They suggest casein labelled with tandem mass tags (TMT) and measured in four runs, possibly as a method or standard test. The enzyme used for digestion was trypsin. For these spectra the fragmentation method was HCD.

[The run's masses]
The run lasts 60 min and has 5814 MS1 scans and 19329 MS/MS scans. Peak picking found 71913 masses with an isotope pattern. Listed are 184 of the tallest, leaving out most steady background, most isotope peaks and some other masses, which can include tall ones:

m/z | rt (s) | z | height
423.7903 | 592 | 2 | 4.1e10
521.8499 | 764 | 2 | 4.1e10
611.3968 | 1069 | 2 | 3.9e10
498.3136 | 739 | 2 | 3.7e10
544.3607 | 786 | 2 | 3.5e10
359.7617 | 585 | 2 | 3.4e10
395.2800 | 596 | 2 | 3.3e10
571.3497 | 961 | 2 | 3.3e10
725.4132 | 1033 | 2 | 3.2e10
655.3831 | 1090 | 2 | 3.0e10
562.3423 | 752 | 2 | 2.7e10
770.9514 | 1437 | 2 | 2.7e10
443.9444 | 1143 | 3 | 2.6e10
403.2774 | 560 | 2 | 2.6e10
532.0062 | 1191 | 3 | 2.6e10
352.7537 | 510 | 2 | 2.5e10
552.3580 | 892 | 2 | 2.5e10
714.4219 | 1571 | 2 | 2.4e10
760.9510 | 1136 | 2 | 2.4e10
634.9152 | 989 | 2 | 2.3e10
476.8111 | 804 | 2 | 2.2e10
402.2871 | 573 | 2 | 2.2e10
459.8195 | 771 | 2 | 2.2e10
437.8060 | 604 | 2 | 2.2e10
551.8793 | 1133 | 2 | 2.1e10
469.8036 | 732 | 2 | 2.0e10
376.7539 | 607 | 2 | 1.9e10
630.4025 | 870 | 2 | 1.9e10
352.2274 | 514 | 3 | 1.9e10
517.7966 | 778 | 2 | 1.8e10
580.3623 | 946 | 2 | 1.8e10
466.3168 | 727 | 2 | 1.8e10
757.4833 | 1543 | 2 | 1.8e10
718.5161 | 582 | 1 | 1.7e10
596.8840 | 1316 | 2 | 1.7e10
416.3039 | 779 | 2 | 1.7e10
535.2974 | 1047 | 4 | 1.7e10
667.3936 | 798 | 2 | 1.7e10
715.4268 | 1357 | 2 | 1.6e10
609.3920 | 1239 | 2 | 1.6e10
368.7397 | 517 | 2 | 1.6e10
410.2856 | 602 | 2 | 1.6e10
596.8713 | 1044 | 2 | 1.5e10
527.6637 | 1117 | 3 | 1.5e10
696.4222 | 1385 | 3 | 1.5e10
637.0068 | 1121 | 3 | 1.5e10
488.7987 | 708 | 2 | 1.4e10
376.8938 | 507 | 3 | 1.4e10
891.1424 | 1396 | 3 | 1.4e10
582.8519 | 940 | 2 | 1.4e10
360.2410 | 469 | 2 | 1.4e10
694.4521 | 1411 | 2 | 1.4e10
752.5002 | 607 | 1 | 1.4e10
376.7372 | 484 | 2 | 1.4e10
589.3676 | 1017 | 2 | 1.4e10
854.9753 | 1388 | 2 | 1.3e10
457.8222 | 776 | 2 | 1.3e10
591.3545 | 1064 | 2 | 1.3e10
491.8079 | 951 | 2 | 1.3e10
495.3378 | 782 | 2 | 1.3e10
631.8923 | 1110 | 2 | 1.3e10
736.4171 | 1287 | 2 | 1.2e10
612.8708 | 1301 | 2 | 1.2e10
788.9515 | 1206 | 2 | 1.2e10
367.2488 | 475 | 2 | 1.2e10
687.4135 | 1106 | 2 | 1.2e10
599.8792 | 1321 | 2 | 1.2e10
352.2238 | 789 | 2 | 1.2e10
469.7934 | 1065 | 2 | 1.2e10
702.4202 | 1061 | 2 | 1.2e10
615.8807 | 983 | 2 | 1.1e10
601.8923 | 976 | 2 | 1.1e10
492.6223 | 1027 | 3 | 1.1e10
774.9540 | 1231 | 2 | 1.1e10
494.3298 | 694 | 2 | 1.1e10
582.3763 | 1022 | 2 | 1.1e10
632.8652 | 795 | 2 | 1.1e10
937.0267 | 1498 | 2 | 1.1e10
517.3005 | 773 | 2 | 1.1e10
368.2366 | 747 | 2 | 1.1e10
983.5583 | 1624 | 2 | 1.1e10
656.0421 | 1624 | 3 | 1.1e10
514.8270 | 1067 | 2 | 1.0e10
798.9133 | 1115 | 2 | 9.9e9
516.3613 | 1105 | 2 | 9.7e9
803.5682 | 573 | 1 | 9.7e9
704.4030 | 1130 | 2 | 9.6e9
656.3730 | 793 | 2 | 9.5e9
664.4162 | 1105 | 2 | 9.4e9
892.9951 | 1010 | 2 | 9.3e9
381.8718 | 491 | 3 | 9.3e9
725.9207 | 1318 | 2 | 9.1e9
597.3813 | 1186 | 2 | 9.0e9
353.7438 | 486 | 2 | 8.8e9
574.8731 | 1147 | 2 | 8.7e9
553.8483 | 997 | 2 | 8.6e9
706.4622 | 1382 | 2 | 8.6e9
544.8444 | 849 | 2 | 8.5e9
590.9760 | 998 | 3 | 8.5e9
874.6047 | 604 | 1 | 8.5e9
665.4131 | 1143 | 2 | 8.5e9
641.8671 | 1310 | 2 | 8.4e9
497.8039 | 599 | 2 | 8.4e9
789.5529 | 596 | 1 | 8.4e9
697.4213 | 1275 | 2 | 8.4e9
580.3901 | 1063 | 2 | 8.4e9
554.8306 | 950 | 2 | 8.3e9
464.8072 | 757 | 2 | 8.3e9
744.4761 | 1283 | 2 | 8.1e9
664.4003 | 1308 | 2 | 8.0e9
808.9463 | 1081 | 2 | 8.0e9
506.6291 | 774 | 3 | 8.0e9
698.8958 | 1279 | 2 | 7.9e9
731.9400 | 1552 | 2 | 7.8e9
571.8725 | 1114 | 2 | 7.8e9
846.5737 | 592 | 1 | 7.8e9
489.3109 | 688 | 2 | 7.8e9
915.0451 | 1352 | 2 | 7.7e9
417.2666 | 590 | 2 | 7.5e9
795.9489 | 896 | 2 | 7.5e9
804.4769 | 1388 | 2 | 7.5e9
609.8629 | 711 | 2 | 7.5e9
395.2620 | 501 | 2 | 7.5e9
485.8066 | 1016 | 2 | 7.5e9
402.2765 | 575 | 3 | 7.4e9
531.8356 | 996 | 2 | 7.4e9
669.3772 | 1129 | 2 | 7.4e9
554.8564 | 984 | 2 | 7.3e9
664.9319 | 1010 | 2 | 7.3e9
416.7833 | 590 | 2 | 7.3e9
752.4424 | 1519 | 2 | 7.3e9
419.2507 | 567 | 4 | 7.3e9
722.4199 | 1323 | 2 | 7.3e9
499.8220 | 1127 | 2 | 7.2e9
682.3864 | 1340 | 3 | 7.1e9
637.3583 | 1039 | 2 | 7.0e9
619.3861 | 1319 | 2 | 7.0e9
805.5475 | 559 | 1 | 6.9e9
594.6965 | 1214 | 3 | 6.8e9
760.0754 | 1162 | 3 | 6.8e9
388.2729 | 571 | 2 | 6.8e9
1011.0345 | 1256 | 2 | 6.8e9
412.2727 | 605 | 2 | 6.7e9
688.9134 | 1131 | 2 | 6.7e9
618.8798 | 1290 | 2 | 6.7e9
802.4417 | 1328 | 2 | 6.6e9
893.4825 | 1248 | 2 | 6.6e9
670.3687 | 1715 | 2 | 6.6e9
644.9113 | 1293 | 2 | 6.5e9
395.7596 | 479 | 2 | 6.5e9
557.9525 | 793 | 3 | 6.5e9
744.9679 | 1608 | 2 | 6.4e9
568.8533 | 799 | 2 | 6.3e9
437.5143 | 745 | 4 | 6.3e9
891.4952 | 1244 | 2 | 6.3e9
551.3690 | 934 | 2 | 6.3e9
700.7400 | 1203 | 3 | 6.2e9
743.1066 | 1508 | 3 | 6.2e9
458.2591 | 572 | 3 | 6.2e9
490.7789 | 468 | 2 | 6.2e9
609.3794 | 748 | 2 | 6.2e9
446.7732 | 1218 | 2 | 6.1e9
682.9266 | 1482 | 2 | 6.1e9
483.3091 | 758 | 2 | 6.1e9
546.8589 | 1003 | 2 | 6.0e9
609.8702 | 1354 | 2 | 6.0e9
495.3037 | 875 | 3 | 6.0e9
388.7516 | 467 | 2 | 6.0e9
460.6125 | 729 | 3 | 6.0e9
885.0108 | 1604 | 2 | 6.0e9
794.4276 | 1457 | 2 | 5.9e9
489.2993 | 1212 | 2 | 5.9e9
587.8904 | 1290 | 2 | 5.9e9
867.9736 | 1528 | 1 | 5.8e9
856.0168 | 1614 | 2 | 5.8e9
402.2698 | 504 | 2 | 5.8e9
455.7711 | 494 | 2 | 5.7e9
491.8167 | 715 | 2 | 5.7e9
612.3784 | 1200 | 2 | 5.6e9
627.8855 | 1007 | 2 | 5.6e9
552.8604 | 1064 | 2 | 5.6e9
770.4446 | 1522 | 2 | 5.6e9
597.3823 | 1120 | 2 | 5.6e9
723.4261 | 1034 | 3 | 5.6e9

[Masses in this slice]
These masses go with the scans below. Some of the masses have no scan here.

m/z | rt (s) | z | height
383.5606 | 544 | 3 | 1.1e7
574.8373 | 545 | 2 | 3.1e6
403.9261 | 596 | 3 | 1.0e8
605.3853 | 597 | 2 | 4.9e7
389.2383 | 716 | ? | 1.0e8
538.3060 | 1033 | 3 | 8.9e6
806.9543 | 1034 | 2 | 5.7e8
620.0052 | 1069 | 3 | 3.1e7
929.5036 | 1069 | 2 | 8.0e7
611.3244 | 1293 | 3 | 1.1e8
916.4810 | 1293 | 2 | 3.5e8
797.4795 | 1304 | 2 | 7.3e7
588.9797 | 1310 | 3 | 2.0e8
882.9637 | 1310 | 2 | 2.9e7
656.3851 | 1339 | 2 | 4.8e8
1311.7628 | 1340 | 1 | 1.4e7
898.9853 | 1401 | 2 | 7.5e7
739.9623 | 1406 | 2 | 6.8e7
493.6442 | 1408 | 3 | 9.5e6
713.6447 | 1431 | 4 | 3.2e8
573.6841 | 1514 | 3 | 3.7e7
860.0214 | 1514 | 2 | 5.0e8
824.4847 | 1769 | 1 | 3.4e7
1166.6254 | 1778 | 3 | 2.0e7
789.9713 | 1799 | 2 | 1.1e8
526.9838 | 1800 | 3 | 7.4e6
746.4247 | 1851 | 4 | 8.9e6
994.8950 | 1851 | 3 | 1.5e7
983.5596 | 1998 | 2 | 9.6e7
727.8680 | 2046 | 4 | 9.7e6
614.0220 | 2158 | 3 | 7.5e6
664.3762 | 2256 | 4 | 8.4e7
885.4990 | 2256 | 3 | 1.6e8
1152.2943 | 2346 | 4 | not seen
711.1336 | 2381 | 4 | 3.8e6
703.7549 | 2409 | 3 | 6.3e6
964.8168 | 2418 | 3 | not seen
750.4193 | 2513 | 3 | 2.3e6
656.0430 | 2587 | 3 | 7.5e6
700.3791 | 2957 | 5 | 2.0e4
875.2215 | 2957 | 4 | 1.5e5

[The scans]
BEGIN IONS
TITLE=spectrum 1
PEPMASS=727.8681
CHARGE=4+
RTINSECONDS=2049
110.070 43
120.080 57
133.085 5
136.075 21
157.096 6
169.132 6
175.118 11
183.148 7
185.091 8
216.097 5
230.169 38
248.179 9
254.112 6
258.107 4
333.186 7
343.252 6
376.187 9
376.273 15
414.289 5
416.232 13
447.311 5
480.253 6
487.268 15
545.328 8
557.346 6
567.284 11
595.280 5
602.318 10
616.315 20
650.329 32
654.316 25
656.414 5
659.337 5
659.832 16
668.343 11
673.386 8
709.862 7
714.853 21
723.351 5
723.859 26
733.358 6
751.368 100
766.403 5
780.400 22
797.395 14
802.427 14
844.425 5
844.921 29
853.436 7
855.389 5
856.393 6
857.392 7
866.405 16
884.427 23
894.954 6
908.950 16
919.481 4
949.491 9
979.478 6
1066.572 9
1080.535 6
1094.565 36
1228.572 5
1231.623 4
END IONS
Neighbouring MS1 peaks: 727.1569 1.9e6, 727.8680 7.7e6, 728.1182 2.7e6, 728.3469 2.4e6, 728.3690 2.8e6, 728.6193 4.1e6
Putative IDs:
* (tmt)-ADAYFSPIHSQLEQLLDPSSFTGR [0.99]
Fragment assignments: 751.368 = y(7) | 120.080 = F immonium | 110.070 = H immonium | 230.169 = intact tag | 1094.565 = b(8) | 650.329 = b(4) | 844.921 = b(13)^2+ | 723.859 = b(11)^2+ | 654.316 = y(6) | 884.427 = b(6) | 780.400 = b(12)^2+ | 136.075 = Y immonium | 714.853 = b(11)-H2O^2+ | 616.315 = b(9)^2+ | 659.832 = b(10)^2+ | 908.950 = b(14)^2+ | 487.268 = b(3) | 797.395 = b(5) | 416.232 = b(2) | 567.284 = y(5) | 175.118 = y(1) | 1066.572 = a(8) | 376.187 = y(7)^2+ | 185.091 = int. SP | 333.186 = y(3) | 979.478 = y(9) | 480.253 = y(4) | 157.096 = int. SP-CO | 733.358 = y(7)-H2O | 216.097 = int. SQ | 1231.623 = b(9) | 258.107 = int. EQ

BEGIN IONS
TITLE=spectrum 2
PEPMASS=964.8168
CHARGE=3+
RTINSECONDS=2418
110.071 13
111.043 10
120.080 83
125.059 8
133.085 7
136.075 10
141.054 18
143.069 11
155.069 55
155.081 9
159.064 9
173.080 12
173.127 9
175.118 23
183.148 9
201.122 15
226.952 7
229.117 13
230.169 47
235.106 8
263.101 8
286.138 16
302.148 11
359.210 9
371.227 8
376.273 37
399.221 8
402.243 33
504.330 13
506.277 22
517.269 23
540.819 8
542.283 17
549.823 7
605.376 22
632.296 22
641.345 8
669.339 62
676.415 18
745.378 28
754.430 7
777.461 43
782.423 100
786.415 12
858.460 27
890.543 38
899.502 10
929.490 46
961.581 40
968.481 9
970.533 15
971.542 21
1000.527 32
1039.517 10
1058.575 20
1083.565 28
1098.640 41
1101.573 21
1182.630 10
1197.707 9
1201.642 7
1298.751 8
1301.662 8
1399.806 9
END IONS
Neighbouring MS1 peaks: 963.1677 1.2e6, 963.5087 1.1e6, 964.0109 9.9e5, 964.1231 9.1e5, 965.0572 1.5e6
Putative IDs:
* (tmt)-EFYLFATVFDENESLLLDDNIR [0.99]
Fragment assignments: 782.423 = b(4) | 120.080 = F immonium | 669.339 = b(3) | 230.169 = intact tag | 929.490 = b(5) | 402.243 = y(3) | 1000.527 = b(6) | 1083.565 = b(7)-H2O | 745.378 = y(6) | 858.460 = y(7) | 517.269 = y(4) | 175.118 = y(1) | 506.277 = b(2) | 632.296 = y(5) | 971.542 = y(8) | 1101.573 = b(7) | 1058.575 = y(9) | 201.122 = int. TV | 229.117 = int. LD | 136.075 = Y immonium | 1182.630 = b(8)-H2O | 359.210 = b(1) | 173.127 = int. TV-CO | 641.345 = a(3) | 263.101 = int. FD | 235.106 = int. FD-CO | 1301.662 = y(11) | 754.430 = a(4)

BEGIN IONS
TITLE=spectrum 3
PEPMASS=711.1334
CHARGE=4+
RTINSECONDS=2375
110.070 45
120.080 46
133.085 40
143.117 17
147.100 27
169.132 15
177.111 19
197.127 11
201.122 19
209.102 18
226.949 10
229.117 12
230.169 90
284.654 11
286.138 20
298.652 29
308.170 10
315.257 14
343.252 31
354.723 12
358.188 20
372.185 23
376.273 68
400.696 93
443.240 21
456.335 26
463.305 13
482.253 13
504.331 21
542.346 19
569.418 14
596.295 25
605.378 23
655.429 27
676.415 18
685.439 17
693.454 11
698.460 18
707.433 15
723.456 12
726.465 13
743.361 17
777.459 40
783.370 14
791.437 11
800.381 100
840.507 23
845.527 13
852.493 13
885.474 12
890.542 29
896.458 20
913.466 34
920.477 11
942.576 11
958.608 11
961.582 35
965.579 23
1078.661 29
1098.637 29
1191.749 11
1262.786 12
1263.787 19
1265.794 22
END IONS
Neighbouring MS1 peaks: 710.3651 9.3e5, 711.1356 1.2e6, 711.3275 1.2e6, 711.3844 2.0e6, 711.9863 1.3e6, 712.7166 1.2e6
Putative IDs:
* (tmt)-HDNFGIVEGLMTTVHAITATQK(tmt) [0.99]
Fragment assignments: 800.381 = b(5) | 400.696 = b(5)^2+ | 230.169 = intact tag | 376.273 = y(1) | 120.080 = F immonium | 110.070 = H immonium | 777.459 = y(5) | 961.582 = y(7) | 913.466 = b(6) | 298.652 = b(3)^2+ | 890.542 = y(6) | 1098.637 = y(8) | 596.295 = b(3) | 605.378 = y(3) | 372.185 = b(4)^2+ | 504.331 = y(2) | 286.138 = int. VEG | 201.122 = int. TV | 209.102 = int. HA | 676.415 = y(4) | 743.361 = b(4) | 482.253 = b(2) | 885.474 = a(6) | 229.117 = int. VE | 308.170 = int. VHA

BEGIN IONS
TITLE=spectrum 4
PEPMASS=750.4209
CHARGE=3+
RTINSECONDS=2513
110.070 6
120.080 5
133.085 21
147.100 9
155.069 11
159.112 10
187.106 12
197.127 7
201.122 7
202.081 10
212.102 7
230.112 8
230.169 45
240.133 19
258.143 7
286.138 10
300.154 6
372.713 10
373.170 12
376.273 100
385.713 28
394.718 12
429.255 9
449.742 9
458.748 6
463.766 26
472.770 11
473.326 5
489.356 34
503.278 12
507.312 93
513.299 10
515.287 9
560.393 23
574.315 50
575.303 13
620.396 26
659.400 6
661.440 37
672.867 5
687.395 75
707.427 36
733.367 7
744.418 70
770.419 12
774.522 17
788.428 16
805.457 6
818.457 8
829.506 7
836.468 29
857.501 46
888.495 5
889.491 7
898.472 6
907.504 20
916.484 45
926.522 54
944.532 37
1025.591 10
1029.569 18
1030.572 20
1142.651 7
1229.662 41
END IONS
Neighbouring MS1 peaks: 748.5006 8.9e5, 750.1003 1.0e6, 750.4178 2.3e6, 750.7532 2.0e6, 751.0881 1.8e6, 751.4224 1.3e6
Putative IDs:
* (tmt)-SWAIGLSVADLAESIMK(tmt) [0.99]
Fragment assignments: 376.273 = y(1) | 507.312 = y(2) | 687.395 = b(4) | 744.418 = b(5) | 926.522 = b(7)-H2O | 574.315 = b(3) | 857.501 = b(6) | 230.169 = intact tag | 1229.662 = b(10) | 944.532 = b(7) | 707.427 = y(4) | 836.468 = y(5) | 620.396 = y(3) | 907.504 = y(6) | 240.133 = int. GLS-H2O | 187.106 = int. SV | 503.278 = b(2) | 373.170 = int. SVAD | 286.138 = int. VAD | 159.112 = int. SV-CO | 1025.591 = b(8)-H2O | 818.457 = y(5)-H2O | 829.506 = a(6) | 201.122 = int. LS | 889.491 = y(6)-H2O | 258.143 = int. GLS | 300.154 = int. ADL | 659.400 = a(4)

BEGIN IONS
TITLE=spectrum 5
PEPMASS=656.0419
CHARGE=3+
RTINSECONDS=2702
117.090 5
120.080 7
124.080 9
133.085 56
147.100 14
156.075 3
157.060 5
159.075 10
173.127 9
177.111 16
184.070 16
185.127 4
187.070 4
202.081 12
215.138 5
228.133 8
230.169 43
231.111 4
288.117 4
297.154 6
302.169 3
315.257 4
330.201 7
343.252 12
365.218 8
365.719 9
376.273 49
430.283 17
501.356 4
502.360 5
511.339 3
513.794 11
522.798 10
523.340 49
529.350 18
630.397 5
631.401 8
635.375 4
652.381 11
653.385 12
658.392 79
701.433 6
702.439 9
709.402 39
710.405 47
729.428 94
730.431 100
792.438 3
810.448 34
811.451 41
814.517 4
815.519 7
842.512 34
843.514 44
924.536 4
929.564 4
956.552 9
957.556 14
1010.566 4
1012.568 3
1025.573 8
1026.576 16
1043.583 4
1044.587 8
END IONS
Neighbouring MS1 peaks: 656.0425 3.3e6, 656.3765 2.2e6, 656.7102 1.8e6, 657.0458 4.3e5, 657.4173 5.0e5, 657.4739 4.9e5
Putative IDs:
* (tmt)-LSVEALNSLTGEFK(tmt) [0.99]
Fragment assignments: 729.428 = b(5) | 658.392 = b(4) | 523.340 = y(2) | 376.273 = y(1) | 230.169 = intact tag | 709.402 = y(4) | 810.448 = y(5) | 842.512 = b(6) | 529.350 = b(3) | 430.283 = b(2) | 184.070 = int. NS-H2O | 343.252 = b(1) | 202.081 = int. NS | 652.381 = y(3) | 159.075 = int. TG | 956.552 = b(7) | 228.133 = int. LN | 1025.573 = b(8)-H2O | 120.080 = F immonium | 701.433 = a(5) | 630.397 = a(4) | 215.138 = int. LT | 501.356 = a(3) | 288.117 = int. TGE | 315.257 = a(1) | 185.127 = int. AL | 1010.566 = y(7) | 1043.583 = b(8) | 814.517 = a(6) | 187.070 = int. GE | 511.339 = b(3)-H2O | 792.438 = y(5)-H2O | 302.169 = int. SLT

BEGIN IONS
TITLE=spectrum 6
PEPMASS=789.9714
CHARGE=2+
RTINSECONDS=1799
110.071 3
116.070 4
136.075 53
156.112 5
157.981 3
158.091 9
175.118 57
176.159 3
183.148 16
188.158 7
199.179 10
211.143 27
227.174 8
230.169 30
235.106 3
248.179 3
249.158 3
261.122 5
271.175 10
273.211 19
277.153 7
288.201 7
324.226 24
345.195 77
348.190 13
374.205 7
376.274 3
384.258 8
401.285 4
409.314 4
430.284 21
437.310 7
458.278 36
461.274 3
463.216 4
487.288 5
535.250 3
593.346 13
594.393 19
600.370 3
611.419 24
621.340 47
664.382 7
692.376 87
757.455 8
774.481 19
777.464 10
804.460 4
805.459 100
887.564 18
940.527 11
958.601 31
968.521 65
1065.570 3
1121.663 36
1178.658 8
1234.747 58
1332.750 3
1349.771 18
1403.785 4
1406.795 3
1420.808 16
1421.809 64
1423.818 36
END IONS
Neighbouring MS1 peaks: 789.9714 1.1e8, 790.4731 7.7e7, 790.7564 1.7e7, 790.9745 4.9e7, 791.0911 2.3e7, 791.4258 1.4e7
Putative IDs:
* (tmt)-DLYALYPLLIR [0.99]
Fragment assignments: 805.459 = b(5) | 692.376 = b(4) | 345.195 = b(1) | 968.521 = b(6) | 1234.747 = y(10) | 175.118 = y(1) | 136.075 = Y immonium | 621.340 = b(3) | 458.278 = b(2) | 1121.663 = y(9) | 958.601 = y(8) | 230.169 = intact tag | 211.143 = int. PL | 611.419 = y(5) | 324.226 = int. PLL | 430.284 = a(2) | 594.393 = y(5)-NH3 | 774.481 = y(6) | 887.564 = y(7) | 183.148 = int. PL-CO | 348.190 = int. LYA | 593.346 = a(3) | 940.527 = a(6) | 271.175 = y(2)-NH3 | 199.179 = int. LL-CO | 777.464 = a(5) | 158.091 = y(1)-NH3 | 227.174 = int. LL | 1178.658 = b(8) | 384.258 = y(3)-NH3 | 757.455 = y(6)-NH3 | 664.382 = a(4) | 288.201 = y(2) | 437.310 = int. PLLI | 277.153 = int. LY | 374.205 = int. LYP | 487.288 = int. LYPL | 261.122 = int. YP | 401.285 = y(3) | 235.106 = int. YA | 461.274 = int. LYAL | 1065.570 = b(7) | 249.158 = int. LY-CO

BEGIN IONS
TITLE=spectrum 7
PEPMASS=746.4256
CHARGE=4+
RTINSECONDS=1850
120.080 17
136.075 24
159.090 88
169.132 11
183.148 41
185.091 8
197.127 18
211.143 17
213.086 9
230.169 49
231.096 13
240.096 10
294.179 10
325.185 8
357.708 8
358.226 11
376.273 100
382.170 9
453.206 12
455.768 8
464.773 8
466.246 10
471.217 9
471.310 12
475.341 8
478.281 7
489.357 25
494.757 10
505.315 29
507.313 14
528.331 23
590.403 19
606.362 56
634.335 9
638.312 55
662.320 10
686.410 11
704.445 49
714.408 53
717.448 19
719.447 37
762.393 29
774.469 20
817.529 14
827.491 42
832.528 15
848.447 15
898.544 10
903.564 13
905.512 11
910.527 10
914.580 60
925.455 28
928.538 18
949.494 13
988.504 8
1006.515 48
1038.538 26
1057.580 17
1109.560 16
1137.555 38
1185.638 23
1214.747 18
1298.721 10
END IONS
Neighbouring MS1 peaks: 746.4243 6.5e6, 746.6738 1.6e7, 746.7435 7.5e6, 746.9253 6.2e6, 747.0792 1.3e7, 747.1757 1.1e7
Putative IDs:
* (tmt)-QIGWLTEQLPSGGTAPTLALLTEK(tmt) [0.99]
Fragment assignments: 376.273 = y(1) | 159.090 = W immonium | 606.362 = y(3) | 714.408 = b(4) | 230.169 = intact tag | 827.491 = b(5) | 719.447 = y(4) | 505.315 = y(2) | 1185.638 = b(8) | 528.331 = b(3) | 1214.747 = y(9) | 928.538 = b(6) | 1057.580 = b(7) | 832.528 = y(5) | 903.564 = y(6) | 471.310 = b(2) | 686.410 = a(4) | 358.226 = b(1) | 910.527 = b(6)-H2O | 1298.721 = b(9) | 471.217 = int. PSGGTA
Probably mixed in: (tmt)-FTC(cam)PLTGMWPINTLK(tmt), charge 3, m/z 746.41; its peaks: 478.281 = b(2) | 489.357 = y(2) | 590.403 = y(3) | 638.312 = b(3) | 704.445 = y(4) | 817.529 = y(5) | 848.447 = b(5) | 914.580 = y(6) | 949.494 = b(6) | 1006.515 = b(7) | 1137.555 = b(8)

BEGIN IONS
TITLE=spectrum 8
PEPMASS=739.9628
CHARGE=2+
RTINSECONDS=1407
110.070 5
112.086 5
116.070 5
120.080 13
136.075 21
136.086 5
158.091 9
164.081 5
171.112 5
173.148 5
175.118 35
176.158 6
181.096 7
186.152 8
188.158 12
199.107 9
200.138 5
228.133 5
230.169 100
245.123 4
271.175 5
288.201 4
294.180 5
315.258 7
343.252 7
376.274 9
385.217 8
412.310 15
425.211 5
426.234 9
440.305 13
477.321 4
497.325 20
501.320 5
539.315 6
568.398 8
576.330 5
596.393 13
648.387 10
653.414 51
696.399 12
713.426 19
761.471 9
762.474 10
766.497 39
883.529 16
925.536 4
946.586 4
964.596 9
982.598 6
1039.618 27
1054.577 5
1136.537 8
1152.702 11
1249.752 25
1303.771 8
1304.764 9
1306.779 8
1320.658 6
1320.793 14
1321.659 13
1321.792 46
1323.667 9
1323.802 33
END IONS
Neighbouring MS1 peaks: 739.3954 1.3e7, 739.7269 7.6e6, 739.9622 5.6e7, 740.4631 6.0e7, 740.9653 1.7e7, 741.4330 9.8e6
Putative IDs:
* (tmt)-PIGVGIPTINLR [0.99]
Fragment assignments: 230.169 = intact tag | 653.414 = b(5) | 766.497 = b(6) | 175.118 = y(1) | 1039.618 = y(10) | 497.325 = b(3) | 713.426 = y(6) | 883.529 = y(8) | 412.310 = a(2) | 596.393 = b(4) | 440.305 = b(2) | 696.399 = y(6)-NH3 | 1152.702 = y(11) | 158.091 = y(1)-NH3 | 426.234 = int. PTIN | 964.596 = b(8) | 385.217 = y(3)-NH3 | 568.398 = a(4) | 539.315 = int. PTINL | 982.598 = y(9) | 112.086 = R-NH3 immonium | 271.175 = y(2)-NH3 | 946.586 = b(8)-H2O | 288.201 = y(2)

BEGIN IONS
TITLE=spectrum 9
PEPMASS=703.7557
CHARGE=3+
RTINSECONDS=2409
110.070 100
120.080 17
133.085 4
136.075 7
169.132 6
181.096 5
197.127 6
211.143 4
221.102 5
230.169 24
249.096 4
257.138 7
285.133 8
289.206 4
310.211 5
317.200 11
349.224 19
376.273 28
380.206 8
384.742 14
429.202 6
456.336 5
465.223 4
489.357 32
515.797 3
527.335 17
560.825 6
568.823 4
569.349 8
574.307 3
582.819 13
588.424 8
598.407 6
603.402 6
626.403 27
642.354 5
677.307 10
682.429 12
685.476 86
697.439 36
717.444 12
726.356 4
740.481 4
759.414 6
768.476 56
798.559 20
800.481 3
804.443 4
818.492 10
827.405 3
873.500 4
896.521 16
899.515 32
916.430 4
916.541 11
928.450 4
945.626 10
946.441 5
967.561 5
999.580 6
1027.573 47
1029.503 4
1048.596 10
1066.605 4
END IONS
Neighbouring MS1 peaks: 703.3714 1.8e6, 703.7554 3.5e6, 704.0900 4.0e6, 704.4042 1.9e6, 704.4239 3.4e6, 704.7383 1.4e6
Putative IDs:
* (tmt)-SPLVAAMQHFLPVLK(tmt) [0.99]
Fragment assignments: 110.070 = H immonium | 685.476 = y(4) | 768.476 = b(6) | 1027.573 = b(8) | 697.439 = b(5) | 899.515 = b(7) | 489.357 = y(2) | 376.273 = y(1) | 626.403 = b(4) | 230.169 = intact tag | 798.559 = y(5) | 120.080 = F immonium | 527.335 = b(3) | 582.819 = b(9)^2+ | 317.200 = b(1) | 945.626 = y(6) | 588.424 = y(3) | 285.133 = int. HF | 257.138 = int. HF-CO | 169.132 = int. PV-CO | 999.580 = a(8) | 197.127 = int. PV | 598.407 = a(4) | 310.211 = int. PLV | 740.481 = a(6) | 211.143 = int. PL | 289.206 = a(1) | 574.307 = b(9)-NH3^2+

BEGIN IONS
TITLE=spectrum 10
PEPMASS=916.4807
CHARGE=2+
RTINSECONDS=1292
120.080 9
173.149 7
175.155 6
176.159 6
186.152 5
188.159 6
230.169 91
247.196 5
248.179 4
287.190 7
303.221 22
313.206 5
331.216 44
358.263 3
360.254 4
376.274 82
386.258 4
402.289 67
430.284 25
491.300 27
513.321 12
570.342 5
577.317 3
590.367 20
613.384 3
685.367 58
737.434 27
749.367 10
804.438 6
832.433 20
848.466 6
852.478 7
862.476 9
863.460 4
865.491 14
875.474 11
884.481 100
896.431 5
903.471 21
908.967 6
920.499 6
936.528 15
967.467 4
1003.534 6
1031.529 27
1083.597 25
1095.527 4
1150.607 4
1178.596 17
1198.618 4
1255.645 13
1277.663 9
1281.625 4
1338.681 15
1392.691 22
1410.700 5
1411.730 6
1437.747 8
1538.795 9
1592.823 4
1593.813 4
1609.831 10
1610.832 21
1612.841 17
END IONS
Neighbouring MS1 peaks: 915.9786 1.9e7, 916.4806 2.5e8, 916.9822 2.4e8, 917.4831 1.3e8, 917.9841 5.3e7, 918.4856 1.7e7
Putative IDs:
* (tmt)-TVM(ox)GDFAQFVDK(tmt) [0.99]
Fragment assignments: 884.481 = prec-CH4SO^2+ | 230.169 = intact tag | 376.274 = y(1) | 402.289 = a(2) | 685.367 = b(5)-CH4SO | 331.216 = b(1) | 737.434 = y(4) | 491.300 = y(2) | 1031.529 = b(8)-CH4SO | 1083.597 = y(7) | 430.284 = b(2) | 1392.691 = b(11)-CH4SO | 303.221 = a(1) | 903.471 = b(7)-CH4SO | 832.433 = b(6)-CH4SO | 590.367 = y(3) | 1178.596 = b(9)-CH4SO | 1338.681 = y(10)-CH4SO | 936.528 = y(6) | 865.491 = y(5) | 1255.645 = y(9) | 513.321 = b(3)-CH4SO | 749.367 = b(5) | 1277.663 = b(10)-CH4SO | 120.080 = F immonium | 1437.747 = y(11)-CH4SO | 848.466 = y(5)-NH3 | 570.342 = b(4)-CH4SO | 896.431 = b(6) | 967.467 = b(7) | 1198.618 = y(8) | 1095.527 = b(8) | 577.317 = b(3) | 358.263 = y(1)-H2O

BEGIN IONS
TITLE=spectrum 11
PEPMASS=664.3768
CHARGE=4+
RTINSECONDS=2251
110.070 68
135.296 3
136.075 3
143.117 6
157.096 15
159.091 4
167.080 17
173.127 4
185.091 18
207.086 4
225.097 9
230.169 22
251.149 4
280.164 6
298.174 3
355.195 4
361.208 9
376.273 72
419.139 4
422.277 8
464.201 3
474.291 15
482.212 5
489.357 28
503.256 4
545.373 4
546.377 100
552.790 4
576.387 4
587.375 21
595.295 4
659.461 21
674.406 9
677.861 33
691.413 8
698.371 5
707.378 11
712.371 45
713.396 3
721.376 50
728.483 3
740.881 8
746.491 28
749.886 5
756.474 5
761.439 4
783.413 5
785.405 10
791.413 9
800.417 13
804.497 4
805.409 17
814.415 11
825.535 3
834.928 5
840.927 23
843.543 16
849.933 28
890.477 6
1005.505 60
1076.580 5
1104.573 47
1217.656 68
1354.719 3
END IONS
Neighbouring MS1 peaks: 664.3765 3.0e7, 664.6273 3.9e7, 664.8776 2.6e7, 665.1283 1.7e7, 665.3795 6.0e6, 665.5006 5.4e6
Putative IDs:
* (tmt)-MLISSEDVLHSWAIPSLGLK(tmt) [0.99]
Fragment assignments: 546.377 = y(3) | 376.273 = y(1) | 1217.656 = b(9) | 110.070 = H immonium | 1005.505 = b(7) | 721.376 = b(11)^2+ | 1104.573 = b(8) | 712.371 = b(11)-H2O^2+ | 677.861 = b(10)^2+ | 489.357 = y(2) | 849.933 = b(13)^2+ | 746.491 = y(5) | 840.927 = b(13)-H2O^2+ | 230.169 = intact tag | 587.375 = b(3) | 659.461 = y(4) | 185.091 = int. PS | 805.409 = b(12)-H2O^2+ | 167.080 = int. PS-H2O | 843.543 = y(6) | 474.291 = b(2) | 157.096 = int. PS-CO | 814.415 = b(12)^2+ | 674.406 = b(4) | 225.097 = int. HS | 361.208 = b(1) | 422.277 = y(6)^2+ | 890.477 = b(6) | 280.164 = int. IPS-H2O | 482.212 = int. HSWA | 1076.580 = a(8) | 207.086 = int. HS-H2O | 251.149 = int. LH | 761.439 = b(5) | 419.139 = int. SSED | 355.195 = int. PSLG | 159.091 = W immonium | 298.174 = int. IPS | 825.535 = y(6)-H2O | 728.483 = y(5)-H2O | 1354.719 = b(10)

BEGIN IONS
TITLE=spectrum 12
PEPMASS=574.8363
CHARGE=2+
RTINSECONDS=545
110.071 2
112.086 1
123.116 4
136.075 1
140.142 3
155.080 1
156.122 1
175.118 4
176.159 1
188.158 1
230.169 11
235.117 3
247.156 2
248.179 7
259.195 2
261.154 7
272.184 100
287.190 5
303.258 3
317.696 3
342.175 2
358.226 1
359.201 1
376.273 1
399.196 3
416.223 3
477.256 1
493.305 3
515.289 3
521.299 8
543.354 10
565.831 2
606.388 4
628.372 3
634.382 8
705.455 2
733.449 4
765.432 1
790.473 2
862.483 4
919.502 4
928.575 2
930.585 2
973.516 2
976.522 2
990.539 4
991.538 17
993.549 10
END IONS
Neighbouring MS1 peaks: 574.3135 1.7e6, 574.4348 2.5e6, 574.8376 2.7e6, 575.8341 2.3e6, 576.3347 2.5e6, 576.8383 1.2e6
Putative IDs:
* (tmt)-GPHLVGPSR [0.99]
Fragment assignments: 230.169 = intact tag | 521.299 = b(3) | 634.382 = b(4) | 287.190 = b(1) | 862.483 = y(8) | 733.449 = b(5) | 175.118 = y(1) | 606.388 = a(4) | 416.223 = y(4) | 515.289 = y(5) | 628.372 = y(6) | 493.305 = a(3) | 317.696 = b(4)^2+ | 399.196 = y(4)-NH3 | 110.071 = H immonium | 342.175 = y(3)-NH3 | 790.473 = b(6) | 259.195 = a(1) | 565.831 = prec-H2O^2+ | 705.455 = a(5) | 112.086 = R-NH3 immonium | 765.432 = y(7) | 359.201 = y(3) | 358.226 = b(5)-H2O^2+

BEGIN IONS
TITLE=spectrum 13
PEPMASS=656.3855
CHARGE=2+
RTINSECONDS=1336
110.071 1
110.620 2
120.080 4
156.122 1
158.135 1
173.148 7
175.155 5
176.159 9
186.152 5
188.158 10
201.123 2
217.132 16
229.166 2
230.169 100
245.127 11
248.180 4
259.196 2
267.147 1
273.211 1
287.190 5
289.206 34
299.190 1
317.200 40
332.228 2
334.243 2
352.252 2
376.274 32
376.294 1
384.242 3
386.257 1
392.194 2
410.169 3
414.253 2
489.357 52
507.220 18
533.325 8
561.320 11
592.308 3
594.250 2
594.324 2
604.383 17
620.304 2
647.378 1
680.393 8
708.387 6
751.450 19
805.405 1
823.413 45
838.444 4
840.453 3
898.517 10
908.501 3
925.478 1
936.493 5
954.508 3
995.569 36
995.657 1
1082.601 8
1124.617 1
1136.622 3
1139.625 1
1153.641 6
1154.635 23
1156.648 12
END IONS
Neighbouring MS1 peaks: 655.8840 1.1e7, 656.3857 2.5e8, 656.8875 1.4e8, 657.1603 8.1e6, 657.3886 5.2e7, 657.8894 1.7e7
Putative IDs:
* (tmt)-SPFFDIK(tmt) [0.99]
Fragment assignments: 230.169 = intact tag | 489.357 = y(2) | 823.413 = b(5) | 317.200 = b(1) | 995.569 = y(6) | 289.206 = a(1) | 376.274 = y(1) | 751.450 = y(4) | 507.220 = int. PFFD | 604.383 = y(3) | 217.132 = int. PF-CO | 245.127 = int. PF | 561.320 = b(3) | 898.517 = y(5) | 680.393 = a(4) | 533.325 = a(3) | 708.387 = b(4) | 936.493 = b(6) | 120.080 = F immonium | 410.169 = int. FFD | 908.501 = a(6) | 392.194 = int. PFF | 414.253 = b(2) | 620.304 = int. PFFDI | 805.405 = b(5)-H2O | 386.257 = a(2) | 647.378 = prec-H2O^2+

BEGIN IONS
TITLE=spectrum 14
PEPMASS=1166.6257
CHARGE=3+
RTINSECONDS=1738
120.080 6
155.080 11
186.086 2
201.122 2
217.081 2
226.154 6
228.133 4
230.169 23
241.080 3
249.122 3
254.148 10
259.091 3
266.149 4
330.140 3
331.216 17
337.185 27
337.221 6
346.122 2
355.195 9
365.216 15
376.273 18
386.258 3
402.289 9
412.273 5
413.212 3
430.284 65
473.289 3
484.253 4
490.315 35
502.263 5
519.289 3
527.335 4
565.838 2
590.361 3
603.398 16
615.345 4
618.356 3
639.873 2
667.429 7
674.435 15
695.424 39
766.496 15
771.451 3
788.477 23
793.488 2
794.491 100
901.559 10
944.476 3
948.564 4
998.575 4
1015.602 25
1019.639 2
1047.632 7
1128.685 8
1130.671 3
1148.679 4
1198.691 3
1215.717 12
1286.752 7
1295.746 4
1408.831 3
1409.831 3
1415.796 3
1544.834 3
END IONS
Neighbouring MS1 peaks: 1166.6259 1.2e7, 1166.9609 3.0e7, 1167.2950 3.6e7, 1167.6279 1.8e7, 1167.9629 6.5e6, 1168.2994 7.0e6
Putative IDs:
* (tmt)-TVPPAVPGVTFLSGGQSEEEASINLNAINK(tmt) [0.99]
Fragment assignments: 794.491 = b(6) | 430.284 = b(2) | 695.424 = b(5) | 490.315 = y(2) | 1015.602 = y(7) | 230.169 = intact tag | 788.477 = y(5) | 376.273 = y(1) | 331.216 = b(1) | 603.398 = y(3) | 674.435 = y(4) | 766.496 = a(6) | 365.216 = int. VPPA | 1215.717 = y(9) | 155.080 = int. PG | 254.148 = int. VPG | 901.559 = y(6) | 402.289 = a(2) | 355.195 = int. PGVT | 1128.685 = y(8) | 1286.752 = y(10) | 1047.632 = b(9) | 667.429 = a(5) | 120.080 = F immonium | 412.273 = b(2)-H2O | 502.263 = int. PGVTF | 948.564 = b(8) | 998.575 = y(7)-NH3 | 1148.679 = b(10) | 228.133 = int. IN | 615.345 = int. PGVTFL | 527.335 = b(3) | 266.149 = int. PPA | 1295.746 = b(11) | 249.122 = int. TF | 1415.796 = y(11) | 1409.831 = b(12) M+1 | 413.212 = int. NLNA | 1198.691 = y(9)-NH3 | 1130.671 = b(10)-H2O | 259.091 = int. EE | 1408.831 = b(12) | 771.451 = y(5)-NH3 | 330.140 = int. SGGQ | 473.289 = y(2)-NH3 | 241.080 = int. EE-H2O | 519.289 = int. PPAVPG | 1544.834 = y(12) | 186.086 = int. GQ | 346.122 = int. SEE | 1019.639 = a(9) | 217.081 = int. SE | 201.122 = int. VT

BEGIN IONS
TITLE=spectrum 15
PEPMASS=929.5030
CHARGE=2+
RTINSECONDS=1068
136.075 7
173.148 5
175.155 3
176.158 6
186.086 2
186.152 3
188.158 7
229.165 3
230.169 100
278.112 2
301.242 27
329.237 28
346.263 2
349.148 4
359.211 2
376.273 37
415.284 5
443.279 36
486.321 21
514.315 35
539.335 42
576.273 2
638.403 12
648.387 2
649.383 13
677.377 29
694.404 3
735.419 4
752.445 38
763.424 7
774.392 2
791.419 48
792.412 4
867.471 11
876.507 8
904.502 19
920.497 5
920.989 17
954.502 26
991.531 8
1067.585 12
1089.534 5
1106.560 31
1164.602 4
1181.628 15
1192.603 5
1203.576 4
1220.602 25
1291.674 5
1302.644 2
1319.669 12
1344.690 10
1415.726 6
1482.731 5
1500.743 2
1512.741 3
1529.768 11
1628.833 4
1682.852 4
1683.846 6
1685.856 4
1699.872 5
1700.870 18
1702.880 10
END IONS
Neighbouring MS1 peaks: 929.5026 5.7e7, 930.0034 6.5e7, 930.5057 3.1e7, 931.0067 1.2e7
Putative IDs:
* (tmt)-VNAYNLSDNVYK(tmt) [0.99]
Fragment assignments: 230.169 = intact tag | 791.419 = b(5) | 539.335 = y(2) | 752.445 = y(4) | 376.273 = y(1) | 443.279 = b(2) | 514.315 = b(3) | 1106.560 = b(8) | 677.377 = b(4) | 329.237 = b(1) | 301.242 = a(1) | 954.502 = y(6) | 1220.602 = b(9) | 486.321 = a(3) | 904.502 = b(6) | 920.989 = prec-NH3^2+ | 1181.628 = y(8) | 649.383 = a(4) | 1319.669 = b(10) | 1067.585 = y(7) | 638.403 = y(3) | 867.471 = y(5) | 1529.768 = y(11) | 1344.690 = y(9) | 991.531 = b(7) | 876.507 = a(6) | 763.424 = a(5) | 136.075 = Y immonium | 1415.726 = y(10) | 1291.674 = a(10) | 1482.731 = b(11) | 1192.603 = a(9) | 415.284 = a(2) | 920.497 = prec-H2O^2+ | 1089.534 = b(8)-NH3 | 1164.602 = y(8)-NH3 | 1203.576 = b(9)-NH3 | 735.419 = y(4)-NH3 | 349.148 = int. NAY | 1512.741 = y(11)-NH3 | 1302.644 = b(10)-NH3 | 278.112 = int. YN | 774.392 = b(5)-NH3 | 186.086 = int. NA

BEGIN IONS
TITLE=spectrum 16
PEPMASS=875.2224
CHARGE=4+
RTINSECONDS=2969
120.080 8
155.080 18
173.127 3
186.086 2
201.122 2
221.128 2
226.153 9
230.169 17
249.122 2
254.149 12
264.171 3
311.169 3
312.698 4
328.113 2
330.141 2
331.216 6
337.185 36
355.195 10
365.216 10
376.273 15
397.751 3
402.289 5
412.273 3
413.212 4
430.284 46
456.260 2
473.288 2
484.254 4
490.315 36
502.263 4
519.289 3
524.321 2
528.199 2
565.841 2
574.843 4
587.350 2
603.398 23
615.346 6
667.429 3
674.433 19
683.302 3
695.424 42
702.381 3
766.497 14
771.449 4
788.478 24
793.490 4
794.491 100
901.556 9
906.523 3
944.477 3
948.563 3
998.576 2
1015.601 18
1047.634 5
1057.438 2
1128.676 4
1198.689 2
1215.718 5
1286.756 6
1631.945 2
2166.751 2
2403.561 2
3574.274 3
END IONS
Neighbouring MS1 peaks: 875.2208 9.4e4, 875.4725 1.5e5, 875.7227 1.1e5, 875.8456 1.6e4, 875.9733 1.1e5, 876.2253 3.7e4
Same neutral mass as scan 14, in a different charge state, but 21 min later. The peaks in common include scan 14's y(3), y(4), y(5), y(6), y(7), y(8), y(9) and y(10).
Putative IDs:
* (tmt)-TVPPAVPGVTFLSGGQSEEEASINLNAINK(tmt) [0.99]
Fragment assignments: 794.491 = b(6) | 430.284 = b(2) | 695.424 = b(5) | 490.315 = y(2) | 788.478 = y(5) | 603.398 = y(3) | 674.433 = y(4) | 1015.601 = y(7) | 155.080 = int. PG | 230.169 = intact tag | 376.273 = y(1) | 766.497 = a(6) | 254.149 = int. VPG | 355.195 = int. PGVT | 365.216 = int. VPPA | 901.556 = y(6) | 120.080 = F immonium | 1286.756 = y(10) | 331.216 = b(1) | 615.346 = int. PGVTFL | 402.289 = a(2) | 1215.718 = y(9) | 1047.634 = b(9) | 771.449 = y(5)-NH3 | 502.263 = int. PGVTF | 1128.676 = y(8) | 413.212 = int. NLNA | 412.273 = b(2)-H2O | 948.563 = b(8) | 667.429 = a(5) | 519.289 = int. PPAVPG | 173.127 = int. VT-CO | 330.141 = int. SGGQ | 1198.689 = y(9)-NH3 | 473.288 = y(2)-NH3 | 249.122 = int. TF | 186.086 = int. GQ | 201.122 = int. VT | 221.128 = int. TF-CO | 998.576 = y(7)-NH3

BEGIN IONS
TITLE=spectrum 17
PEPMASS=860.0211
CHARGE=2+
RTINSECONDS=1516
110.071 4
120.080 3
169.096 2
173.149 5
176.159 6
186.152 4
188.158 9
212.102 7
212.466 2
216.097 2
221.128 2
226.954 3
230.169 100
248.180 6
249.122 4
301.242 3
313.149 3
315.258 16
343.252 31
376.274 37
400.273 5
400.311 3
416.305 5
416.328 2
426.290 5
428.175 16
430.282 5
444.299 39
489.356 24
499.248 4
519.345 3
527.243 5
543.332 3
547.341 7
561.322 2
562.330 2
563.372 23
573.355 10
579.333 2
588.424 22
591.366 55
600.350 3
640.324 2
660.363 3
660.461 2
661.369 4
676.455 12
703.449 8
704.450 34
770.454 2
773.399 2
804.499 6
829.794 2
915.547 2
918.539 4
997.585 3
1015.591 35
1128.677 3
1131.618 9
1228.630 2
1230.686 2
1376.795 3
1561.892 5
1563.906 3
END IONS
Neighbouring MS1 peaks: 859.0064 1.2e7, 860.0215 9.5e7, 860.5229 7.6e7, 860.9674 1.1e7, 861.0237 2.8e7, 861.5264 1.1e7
Putative IDs:
* (tmt)-LTFLPNTDVLK(tmt) [0.99]
Fragment assignments: 230.169 = intact tag | 591.366 = b(3) | 444.299 = b(2) | 376.274 = y(1) | 1015.591 = y(7) | 704.450 = b(4) | 343.252 = b(1) | 489.356 = y(2) | 563.372 = a(3) | 588.424 = y(3) | 315.258 = a(1) | 428.175 = int. PNTD | 676.455 = a(4) | 573.355 = b(3)-H2O | 1131.618 = b(8) | 703.449 = y(4) | 212.102 = int. PN | 804.499 = y(5) | 416.305 = a(2) | 426.290 = b(2)-H2O | 527.243 = int. PNTDV | 249.122 = int. TF | 918.539 = y(6) | 1128.677 = y(8) | 313.149 = int. PNT | 997.585 = y(7)-H2O | 120.080 = F immonium | 1376.795 = y(10) | 915.547 = b(6) | 221.128 = int. TF-CO | 640.324 = int. PNTDVL | 216.097 = int. NT | 1230.686 = b(9)

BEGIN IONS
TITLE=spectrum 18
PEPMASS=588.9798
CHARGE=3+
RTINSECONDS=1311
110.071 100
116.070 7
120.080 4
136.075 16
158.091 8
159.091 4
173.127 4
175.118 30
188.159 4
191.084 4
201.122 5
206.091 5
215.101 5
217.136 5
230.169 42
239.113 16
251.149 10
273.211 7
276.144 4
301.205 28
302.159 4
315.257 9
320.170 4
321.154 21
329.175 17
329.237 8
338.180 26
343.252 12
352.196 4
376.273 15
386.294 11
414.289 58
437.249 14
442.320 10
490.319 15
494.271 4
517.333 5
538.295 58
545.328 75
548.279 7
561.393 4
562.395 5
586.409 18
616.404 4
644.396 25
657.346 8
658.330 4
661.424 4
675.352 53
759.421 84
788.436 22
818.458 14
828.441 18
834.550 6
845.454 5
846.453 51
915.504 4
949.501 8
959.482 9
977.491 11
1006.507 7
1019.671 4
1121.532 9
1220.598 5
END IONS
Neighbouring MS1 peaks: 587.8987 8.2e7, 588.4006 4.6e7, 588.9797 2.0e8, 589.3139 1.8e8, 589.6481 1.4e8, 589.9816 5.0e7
Putative IDs:
* (tmt)-AIMVDSMLHTVYR [0.99]
Fragment assignments: 110.071 = H immonium | 759.421 = b(5) | 545.328 = b(3) | 538.295 = y(4) | 414.289 = b(2) | 675.352 = y(5) | 846.453 = b(6) | 230.169 = intact tag | 175.118 = y(1) | 301.205 = b(1) | 338.180 = y(2) | 644.396 = b(4) | 788.436 = y(6) | 321.154 = y(2)-NH3 | 828.441 = b(6)-H2O | 329.175 = y(5)-H2O^2+ | 239.113 = int. HT | 136.075 = Y immonium | 818.458 = a(6) | 437.249 = y(3) | 386.294 = a(2) | 977.491 = b(7) | 251.149 = int. LH | 1121.532 = y(9) | 959.482 = b(7)-H2O | 657.346 = y(5)-H2O | 949.501 = a(7) | 158.091 = y(1)-NH3 | 1006.507 = y(8) | 273.211 = a(1) | 215.101 = int. VD | 201.122 = int. TV | 517.333 = a(3) | 1220.598 = y(10) | 320.170 = y(2)-H2O | 173.127 = int. TV-CO | 658.330 = y(5)-NH3 | 616.404 = a(4) | 352.196 = int. LHT

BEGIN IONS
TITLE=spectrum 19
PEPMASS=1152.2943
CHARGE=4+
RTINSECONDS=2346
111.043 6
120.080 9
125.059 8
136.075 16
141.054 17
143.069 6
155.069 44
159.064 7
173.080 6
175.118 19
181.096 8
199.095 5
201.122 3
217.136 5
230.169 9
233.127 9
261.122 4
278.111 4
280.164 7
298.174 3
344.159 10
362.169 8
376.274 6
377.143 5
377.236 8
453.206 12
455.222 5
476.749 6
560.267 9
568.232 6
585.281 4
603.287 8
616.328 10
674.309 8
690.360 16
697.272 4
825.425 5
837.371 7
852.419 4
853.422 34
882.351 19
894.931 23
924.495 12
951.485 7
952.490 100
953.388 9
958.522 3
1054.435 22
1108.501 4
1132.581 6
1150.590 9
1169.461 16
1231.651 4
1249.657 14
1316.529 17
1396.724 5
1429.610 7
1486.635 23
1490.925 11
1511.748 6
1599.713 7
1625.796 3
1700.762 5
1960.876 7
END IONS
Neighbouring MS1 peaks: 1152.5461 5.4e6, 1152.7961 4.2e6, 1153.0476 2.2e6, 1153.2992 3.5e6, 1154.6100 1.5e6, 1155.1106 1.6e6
Putative IDs:
* (tmt)-FPSEYVPTVFDNYAVTVMIGGEPYTLGLFDTAGQEDYDR [0.99]
Fragment assignments: 952.490 = b(6) | 853.422 = b(5) | 1486.635 = y(13) | 1054.435 = y(9) | 882.351 = y(7) | 175.118 = y(1) | 1316.529 = y(11) | 690.360 = b(4) | 136.075 = Y immonium | 1169.461 = y(10) | 1249.657 = b(9) | 453.206 = y(3) | 924.495 = a(6) | 120.080 = F immonium | 953.388 = y(8) | 560.267 = int. PTVFD | 1150.590 = b(8) | 230.169 = intact tag | 233.127 = int. PY-CO | 674.309 = int. PTVFDN | 362.169 = int. VFD | 377.236 = b(1) | 1960.876 = y(17) | 1599.713 = y(14) | 280.164 = int. VPT-H2O | 1429.610 = y(12) | 568.232 = y(4) | 1132.581 = b(8)-H2O | 1511.748 = b(11) | 377.143 = int. FDN | 825.425 = a(5) | 1700.762 = y(15) | 1396.724 = b(10) | 261.122 = int. PY | 278.111 = int. NY | 697.272 = y(5) | 1231.651 = b(9)-H2O | 298.174 = int. VPT | 201.122 = int. TV | 1625.796 = b(12)

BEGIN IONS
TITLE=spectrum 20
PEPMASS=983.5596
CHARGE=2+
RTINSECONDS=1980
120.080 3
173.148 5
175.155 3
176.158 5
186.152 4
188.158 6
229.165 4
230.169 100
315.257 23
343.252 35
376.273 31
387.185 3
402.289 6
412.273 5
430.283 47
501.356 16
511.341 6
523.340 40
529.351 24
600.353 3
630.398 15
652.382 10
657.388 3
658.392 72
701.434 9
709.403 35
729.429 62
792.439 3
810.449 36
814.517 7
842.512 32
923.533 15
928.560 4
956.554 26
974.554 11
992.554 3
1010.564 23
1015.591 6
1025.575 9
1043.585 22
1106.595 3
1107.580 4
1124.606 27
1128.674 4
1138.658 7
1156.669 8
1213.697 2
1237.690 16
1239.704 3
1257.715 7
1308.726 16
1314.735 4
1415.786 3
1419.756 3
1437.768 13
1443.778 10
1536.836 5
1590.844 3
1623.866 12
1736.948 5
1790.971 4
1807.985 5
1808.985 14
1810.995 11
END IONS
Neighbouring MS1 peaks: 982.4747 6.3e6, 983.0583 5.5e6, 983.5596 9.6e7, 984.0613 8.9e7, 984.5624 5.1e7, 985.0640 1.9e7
Same neutral mass as scan 5, in a different charge state, but 12 min earlier. The peaks in common include scan 5's b(7), b(8), y(1), y(2), y(3), y(4), y(5) and y(7).
Putative IDs:
* (tmt)-LSVEALNSLTGEFK(tmt) [0.99]
Fragment assignments: 230.169 = intact tag | 658.392 = b(4) | 729.429 = b(5) | 430.283 = b(2) | 523.340 = y(2) | 810.449 = y(5) | 709.403 = y(4) | 343.252 = b(1) | 842.512 = b(6) | 376.273 = y(1) | 1124.606 = y(8) | 956.554 = b(7) | 529.351 = b(3) | 315.257 = a(1) | 1010.564 = y(7) | 1043.585 = b(8) | 1237.690 = y(9) | 1308.726 = y(10) | 501.356 = a(3) | 923.533 = y(6) | 630.398 = a(4) | 1437.768 = y(11) | 1623.866 = y(13) | 974.554 = prec-H2O^2+ | 1443.778 = b(12) | 652.382 = y(3) | 1025.575 = b(8)-H2O | 701.434 = a(5) | 1156.669 = b(9) | 814.517 = a(6) | 1257.715 = b(10) | 1138.658 = b(9)-H2O | 402.289 = a(2) | 511.341 = b(3)-H2O | 1015.591 = a(8) | 412.273 = b(2)-H2O | 1536.836 = y(12) | 1107.580 = y(8)-NH3 | 928.560 = a(7) | 1314.735 = b(11) | 1128.674 = a(9) | 792.439 = y(5)-H2O | 387.185 = int. SVEA | 120.080 = F immonium | 1415.786 = a(12) | 1590.844 = b(13) | 1419.756 = y(11)-H2O | 992.554 = y(7)-H2O | 1106.595 = y(8)-H2O | 1239.704 = b(10)-H2O

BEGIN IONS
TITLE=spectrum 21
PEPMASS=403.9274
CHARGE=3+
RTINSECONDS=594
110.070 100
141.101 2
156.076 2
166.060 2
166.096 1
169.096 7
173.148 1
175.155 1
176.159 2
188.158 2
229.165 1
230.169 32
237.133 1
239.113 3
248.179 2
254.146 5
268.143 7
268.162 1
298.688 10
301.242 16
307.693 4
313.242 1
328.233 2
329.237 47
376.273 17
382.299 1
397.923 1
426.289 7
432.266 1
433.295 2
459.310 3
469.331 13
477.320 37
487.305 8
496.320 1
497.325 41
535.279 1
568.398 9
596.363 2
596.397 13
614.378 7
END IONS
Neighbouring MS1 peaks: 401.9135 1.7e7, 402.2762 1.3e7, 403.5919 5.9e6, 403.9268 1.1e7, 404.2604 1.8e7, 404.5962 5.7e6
Putative IDs:
* (tmt)-VPAVHTK(tmt) [0.99]
Fragment assignments: 110.070 = H immonium | 329.237 = b(1) | 497.325 = b(3) | 477.320 = y(2) | 230.169 = intact tag | 376.273 = y(1) | 301.242 = a(1) | 469.331 = a(3) | 596.397 = b(4) | 298.688 = y(3)-H2O^2+ | 568.398 = a(4) | 426.289 = b(2) | 614.378 = y(3) | 169.096 = int. PA | 307.693 = y(3)^2+ | 239.113 = int. HT | 459.310 = y(2)-H2O | 141.101 = int. PA-CO | 596.363 = y(3)-H2O | 237.133 = int. VH | 397.923 = prec-H2O^3+ | 268.162 = int. PAV | 432.266 = y(6)-H2O^2+

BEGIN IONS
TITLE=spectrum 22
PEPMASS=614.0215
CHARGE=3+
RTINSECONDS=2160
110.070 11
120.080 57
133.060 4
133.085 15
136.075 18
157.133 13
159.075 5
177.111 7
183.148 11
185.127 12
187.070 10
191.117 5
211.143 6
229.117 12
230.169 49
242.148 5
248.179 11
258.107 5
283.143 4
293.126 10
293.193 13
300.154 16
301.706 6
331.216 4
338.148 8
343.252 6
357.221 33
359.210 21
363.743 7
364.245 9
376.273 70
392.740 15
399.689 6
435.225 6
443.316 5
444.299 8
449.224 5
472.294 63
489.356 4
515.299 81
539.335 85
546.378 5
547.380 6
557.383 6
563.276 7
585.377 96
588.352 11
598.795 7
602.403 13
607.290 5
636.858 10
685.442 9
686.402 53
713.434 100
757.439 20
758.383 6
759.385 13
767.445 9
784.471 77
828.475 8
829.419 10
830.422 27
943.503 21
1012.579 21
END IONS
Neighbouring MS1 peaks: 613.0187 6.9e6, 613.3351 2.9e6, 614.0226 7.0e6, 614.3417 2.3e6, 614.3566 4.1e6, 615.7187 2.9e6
Putative IDs:
* (tmt)-EILQALDAAFYK(tmt) [0.99]
Fragment assignments: 713.434 = b(4) | 585.377 = b(3) | 539.335 = y(2) | 784.471 = b(5) | 376.273 = y(1) | 472.294 = b(2) | 120.080 = F immonium | 686.402 = y(3) | 230.169 = intact tag | 943.503 = y(6) | 1012.579 = b(7) | 359.210 = b(1) | 757.439 = y(4) | 136.075 = Y immonium | 300.154 = int. ALD | 157.133 = int. AL-CO | 185.127 = int. AL | 229.117 = int. LD | 187.070 = int. DA | 767.445 = b(5)-NH3 | 685.442 = a(4) | 828.475 = y(5) | 444.299 = a(2) | 557.383 = a(3) | 242.148 = int. LQ | 159.075 = int. DA-CO | 258.107 = int. DAA | 331.216 = a(1)

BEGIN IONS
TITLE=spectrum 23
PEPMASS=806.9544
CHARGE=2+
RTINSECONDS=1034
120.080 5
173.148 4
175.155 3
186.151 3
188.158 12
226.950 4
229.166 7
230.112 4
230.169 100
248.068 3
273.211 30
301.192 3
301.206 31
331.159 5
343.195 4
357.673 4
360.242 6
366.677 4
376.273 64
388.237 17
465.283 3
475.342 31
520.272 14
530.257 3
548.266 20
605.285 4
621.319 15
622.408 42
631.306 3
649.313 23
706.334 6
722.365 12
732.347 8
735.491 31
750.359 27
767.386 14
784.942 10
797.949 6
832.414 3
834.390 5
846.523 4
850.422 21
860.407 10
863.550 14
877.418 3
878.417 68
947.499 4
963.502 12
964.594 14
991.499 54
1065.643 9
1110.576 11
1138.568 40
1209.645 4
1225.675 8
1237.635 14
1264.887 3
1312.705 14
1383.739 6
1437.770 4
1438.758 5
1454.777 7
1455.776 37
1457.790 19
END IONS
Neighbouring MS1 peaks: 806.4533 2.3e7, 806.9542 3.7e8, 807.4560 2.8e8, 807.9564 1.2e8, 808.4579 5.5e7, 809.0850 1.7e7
Putative IDs:
* (tmt)-ASC(cam)TTQLFVK(tmt) [0.99]
Fragment assignments: 230.169 = intact tag | 878.417 = b(6) | 376.273 = y(1) | 991.499 = b(7) | 622.408 = y(3) | 1138.568 = b(8) | 301.206 = b(1) | 475.342 = y(2) | 735.491 = y(4) | 273.211 = a(1) | 750.359 = b(5) | 649.313 = b(4) | 850.422 = a(6) | 548.266 = b(3) | 388.237 = b(2) | 621.319 = a(4) | 1237.635 = b(9) | 863.550 = y(5) | 964.594 = y(6) | 1312.705 = y(9) | 520.272 = a(3) | 722.365 = a(5) | 963.502 = a(7) | 1110.576 = a(8) | 860.407 = b(6)-H2O | 1065.643 = y(7) | 732.347 = b(5)-H2O | 1225.675 = y(8) | 797.949 = prec-H2O^2+ | 360.242 = a(2) | 120.080 = F immonium | 331.159 = int. TTQ | 1209.645 = a(9) | 230.112 = int. TQ | 846.523 = y(5)-NH3 | 343.195 = int. TQL | 631.306 = b(4)-H2O | 248.068 = int. SC(cam) | 530.257 = b(3)-H2O

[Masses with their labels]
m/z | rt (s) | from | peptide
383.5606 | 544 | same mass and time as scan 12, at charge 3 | (tmt)-GPHLVGPSR
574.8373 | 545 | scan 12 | (tmt)-GPHLVGPSR
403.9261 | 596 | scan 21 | (tmt)-VPAVHTK(tmt)
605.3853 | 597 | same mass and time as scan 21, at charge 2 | (tmt)-VPAVHTK(tmt)
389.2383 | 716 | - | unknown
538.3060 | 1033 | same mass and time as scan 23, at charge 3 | (tmt)-ASC(cam)TTQLFVK(tmt)
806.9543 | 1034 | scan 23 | (tmt)-ASC(cam)TTQLFVK(tmt)
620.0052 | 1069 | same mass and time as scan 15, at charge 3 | (tmt)-VNAYNLSDNVYK(tmt)
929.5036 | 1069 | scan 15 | (tmt)-VNAYNLSDNVYK(tmt)
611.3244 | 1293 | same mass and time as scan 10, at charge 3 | (tmt)-TVM(ox)GDFAQFVDK(tmt)
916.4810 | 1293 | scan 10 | (tmt)-TVM(ox)GDFAQFVDK(tmt)
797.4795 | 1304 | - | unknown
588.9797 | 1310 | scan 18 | (tmt)-AIMVDSMLHTVYR
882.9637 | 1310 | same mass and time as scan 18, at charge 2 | (tmt)-AIMVDSMLHTVYR
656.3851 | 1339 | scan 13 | (tmt)-SPFFDIK(tmt)
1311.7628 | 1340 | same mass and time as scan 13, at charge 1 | (tmt)-SPFFDIK(tmt)
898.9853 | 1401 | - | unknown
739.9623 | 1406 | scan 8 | (tmt)-PIGVGIPTINLR
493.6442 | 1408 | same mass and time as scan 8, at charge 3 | (tmt)-PIGVGIPTINLR
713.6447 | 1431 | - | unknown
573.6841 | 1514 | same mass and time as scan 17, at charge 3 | (tmt)-LTFLPNTDVLK(tmt)
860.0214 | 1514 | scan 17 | (tmt)-LTFLPNTDVLK(tmt)
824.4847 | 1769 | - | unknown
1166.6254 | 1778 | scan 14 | (tmt)-TVPPAVPGVTFLSGGQSEEEASINLNAINK(tmt)
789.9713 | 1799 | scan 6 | (tmt)-DLYALYPLLIR
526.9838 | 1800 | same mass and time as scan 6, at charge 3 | (tmt)-DLYALYPLLIR
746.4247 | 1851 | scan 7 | (tmt)-QIGWLTEQLPSGGTAPTLALLTEK(tmt)
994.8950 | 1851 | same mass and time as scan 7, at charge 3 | (tmt)-QIGWLTEQLPSGGTAPTLALLTEK(tmt)
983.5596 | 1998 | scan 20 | (tmt)-LSVEALNSLTGEFK(tmt)
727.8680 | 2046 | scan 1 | (tmt)-ADAYFSPIHSQLEQLLDPSSFTGR
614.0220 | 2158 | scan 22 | (tmt)-EILQALDAAFYK(tmt)
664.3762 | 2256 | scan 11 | (tmt)-MLISSEDVLHSWAIPSLGLK(tmt)
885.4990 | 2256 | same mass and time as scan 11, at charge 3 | (tmt)-MLISSEDVLHSWAIPSLGLK(tmt)
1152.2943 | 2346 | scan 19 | (tmt)-FPSEYVPTVFDNYAVTVMIGGEPYTLGLFDTAGQEDYDR
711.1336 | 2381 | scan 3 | (tmt)-HDNFGIVEGLMTTVHAITATQK(tmt)
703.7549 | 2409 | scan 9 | (tmt)-SPLVAAMQHFLPVLK(tmt)
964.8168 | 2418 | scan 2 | (tmt)-EFYLFATVFDENESLLLDDNIR
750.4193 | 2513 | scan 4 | (tmt)-SWAIGLSVADLAESIMK(tmt)
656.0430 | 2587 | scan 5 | (tmt)-LSVEALNSLTGEFK(tmt)
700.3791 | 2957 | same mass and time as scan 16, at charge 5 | (tmt)-TVPPAVPGVTFLSGGQSEEEASINLNAINK(tmt)
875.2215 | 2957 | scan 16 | (tmt)-TVPPAVPGVTFLSGGQSEEEASINLNAINK(tmt)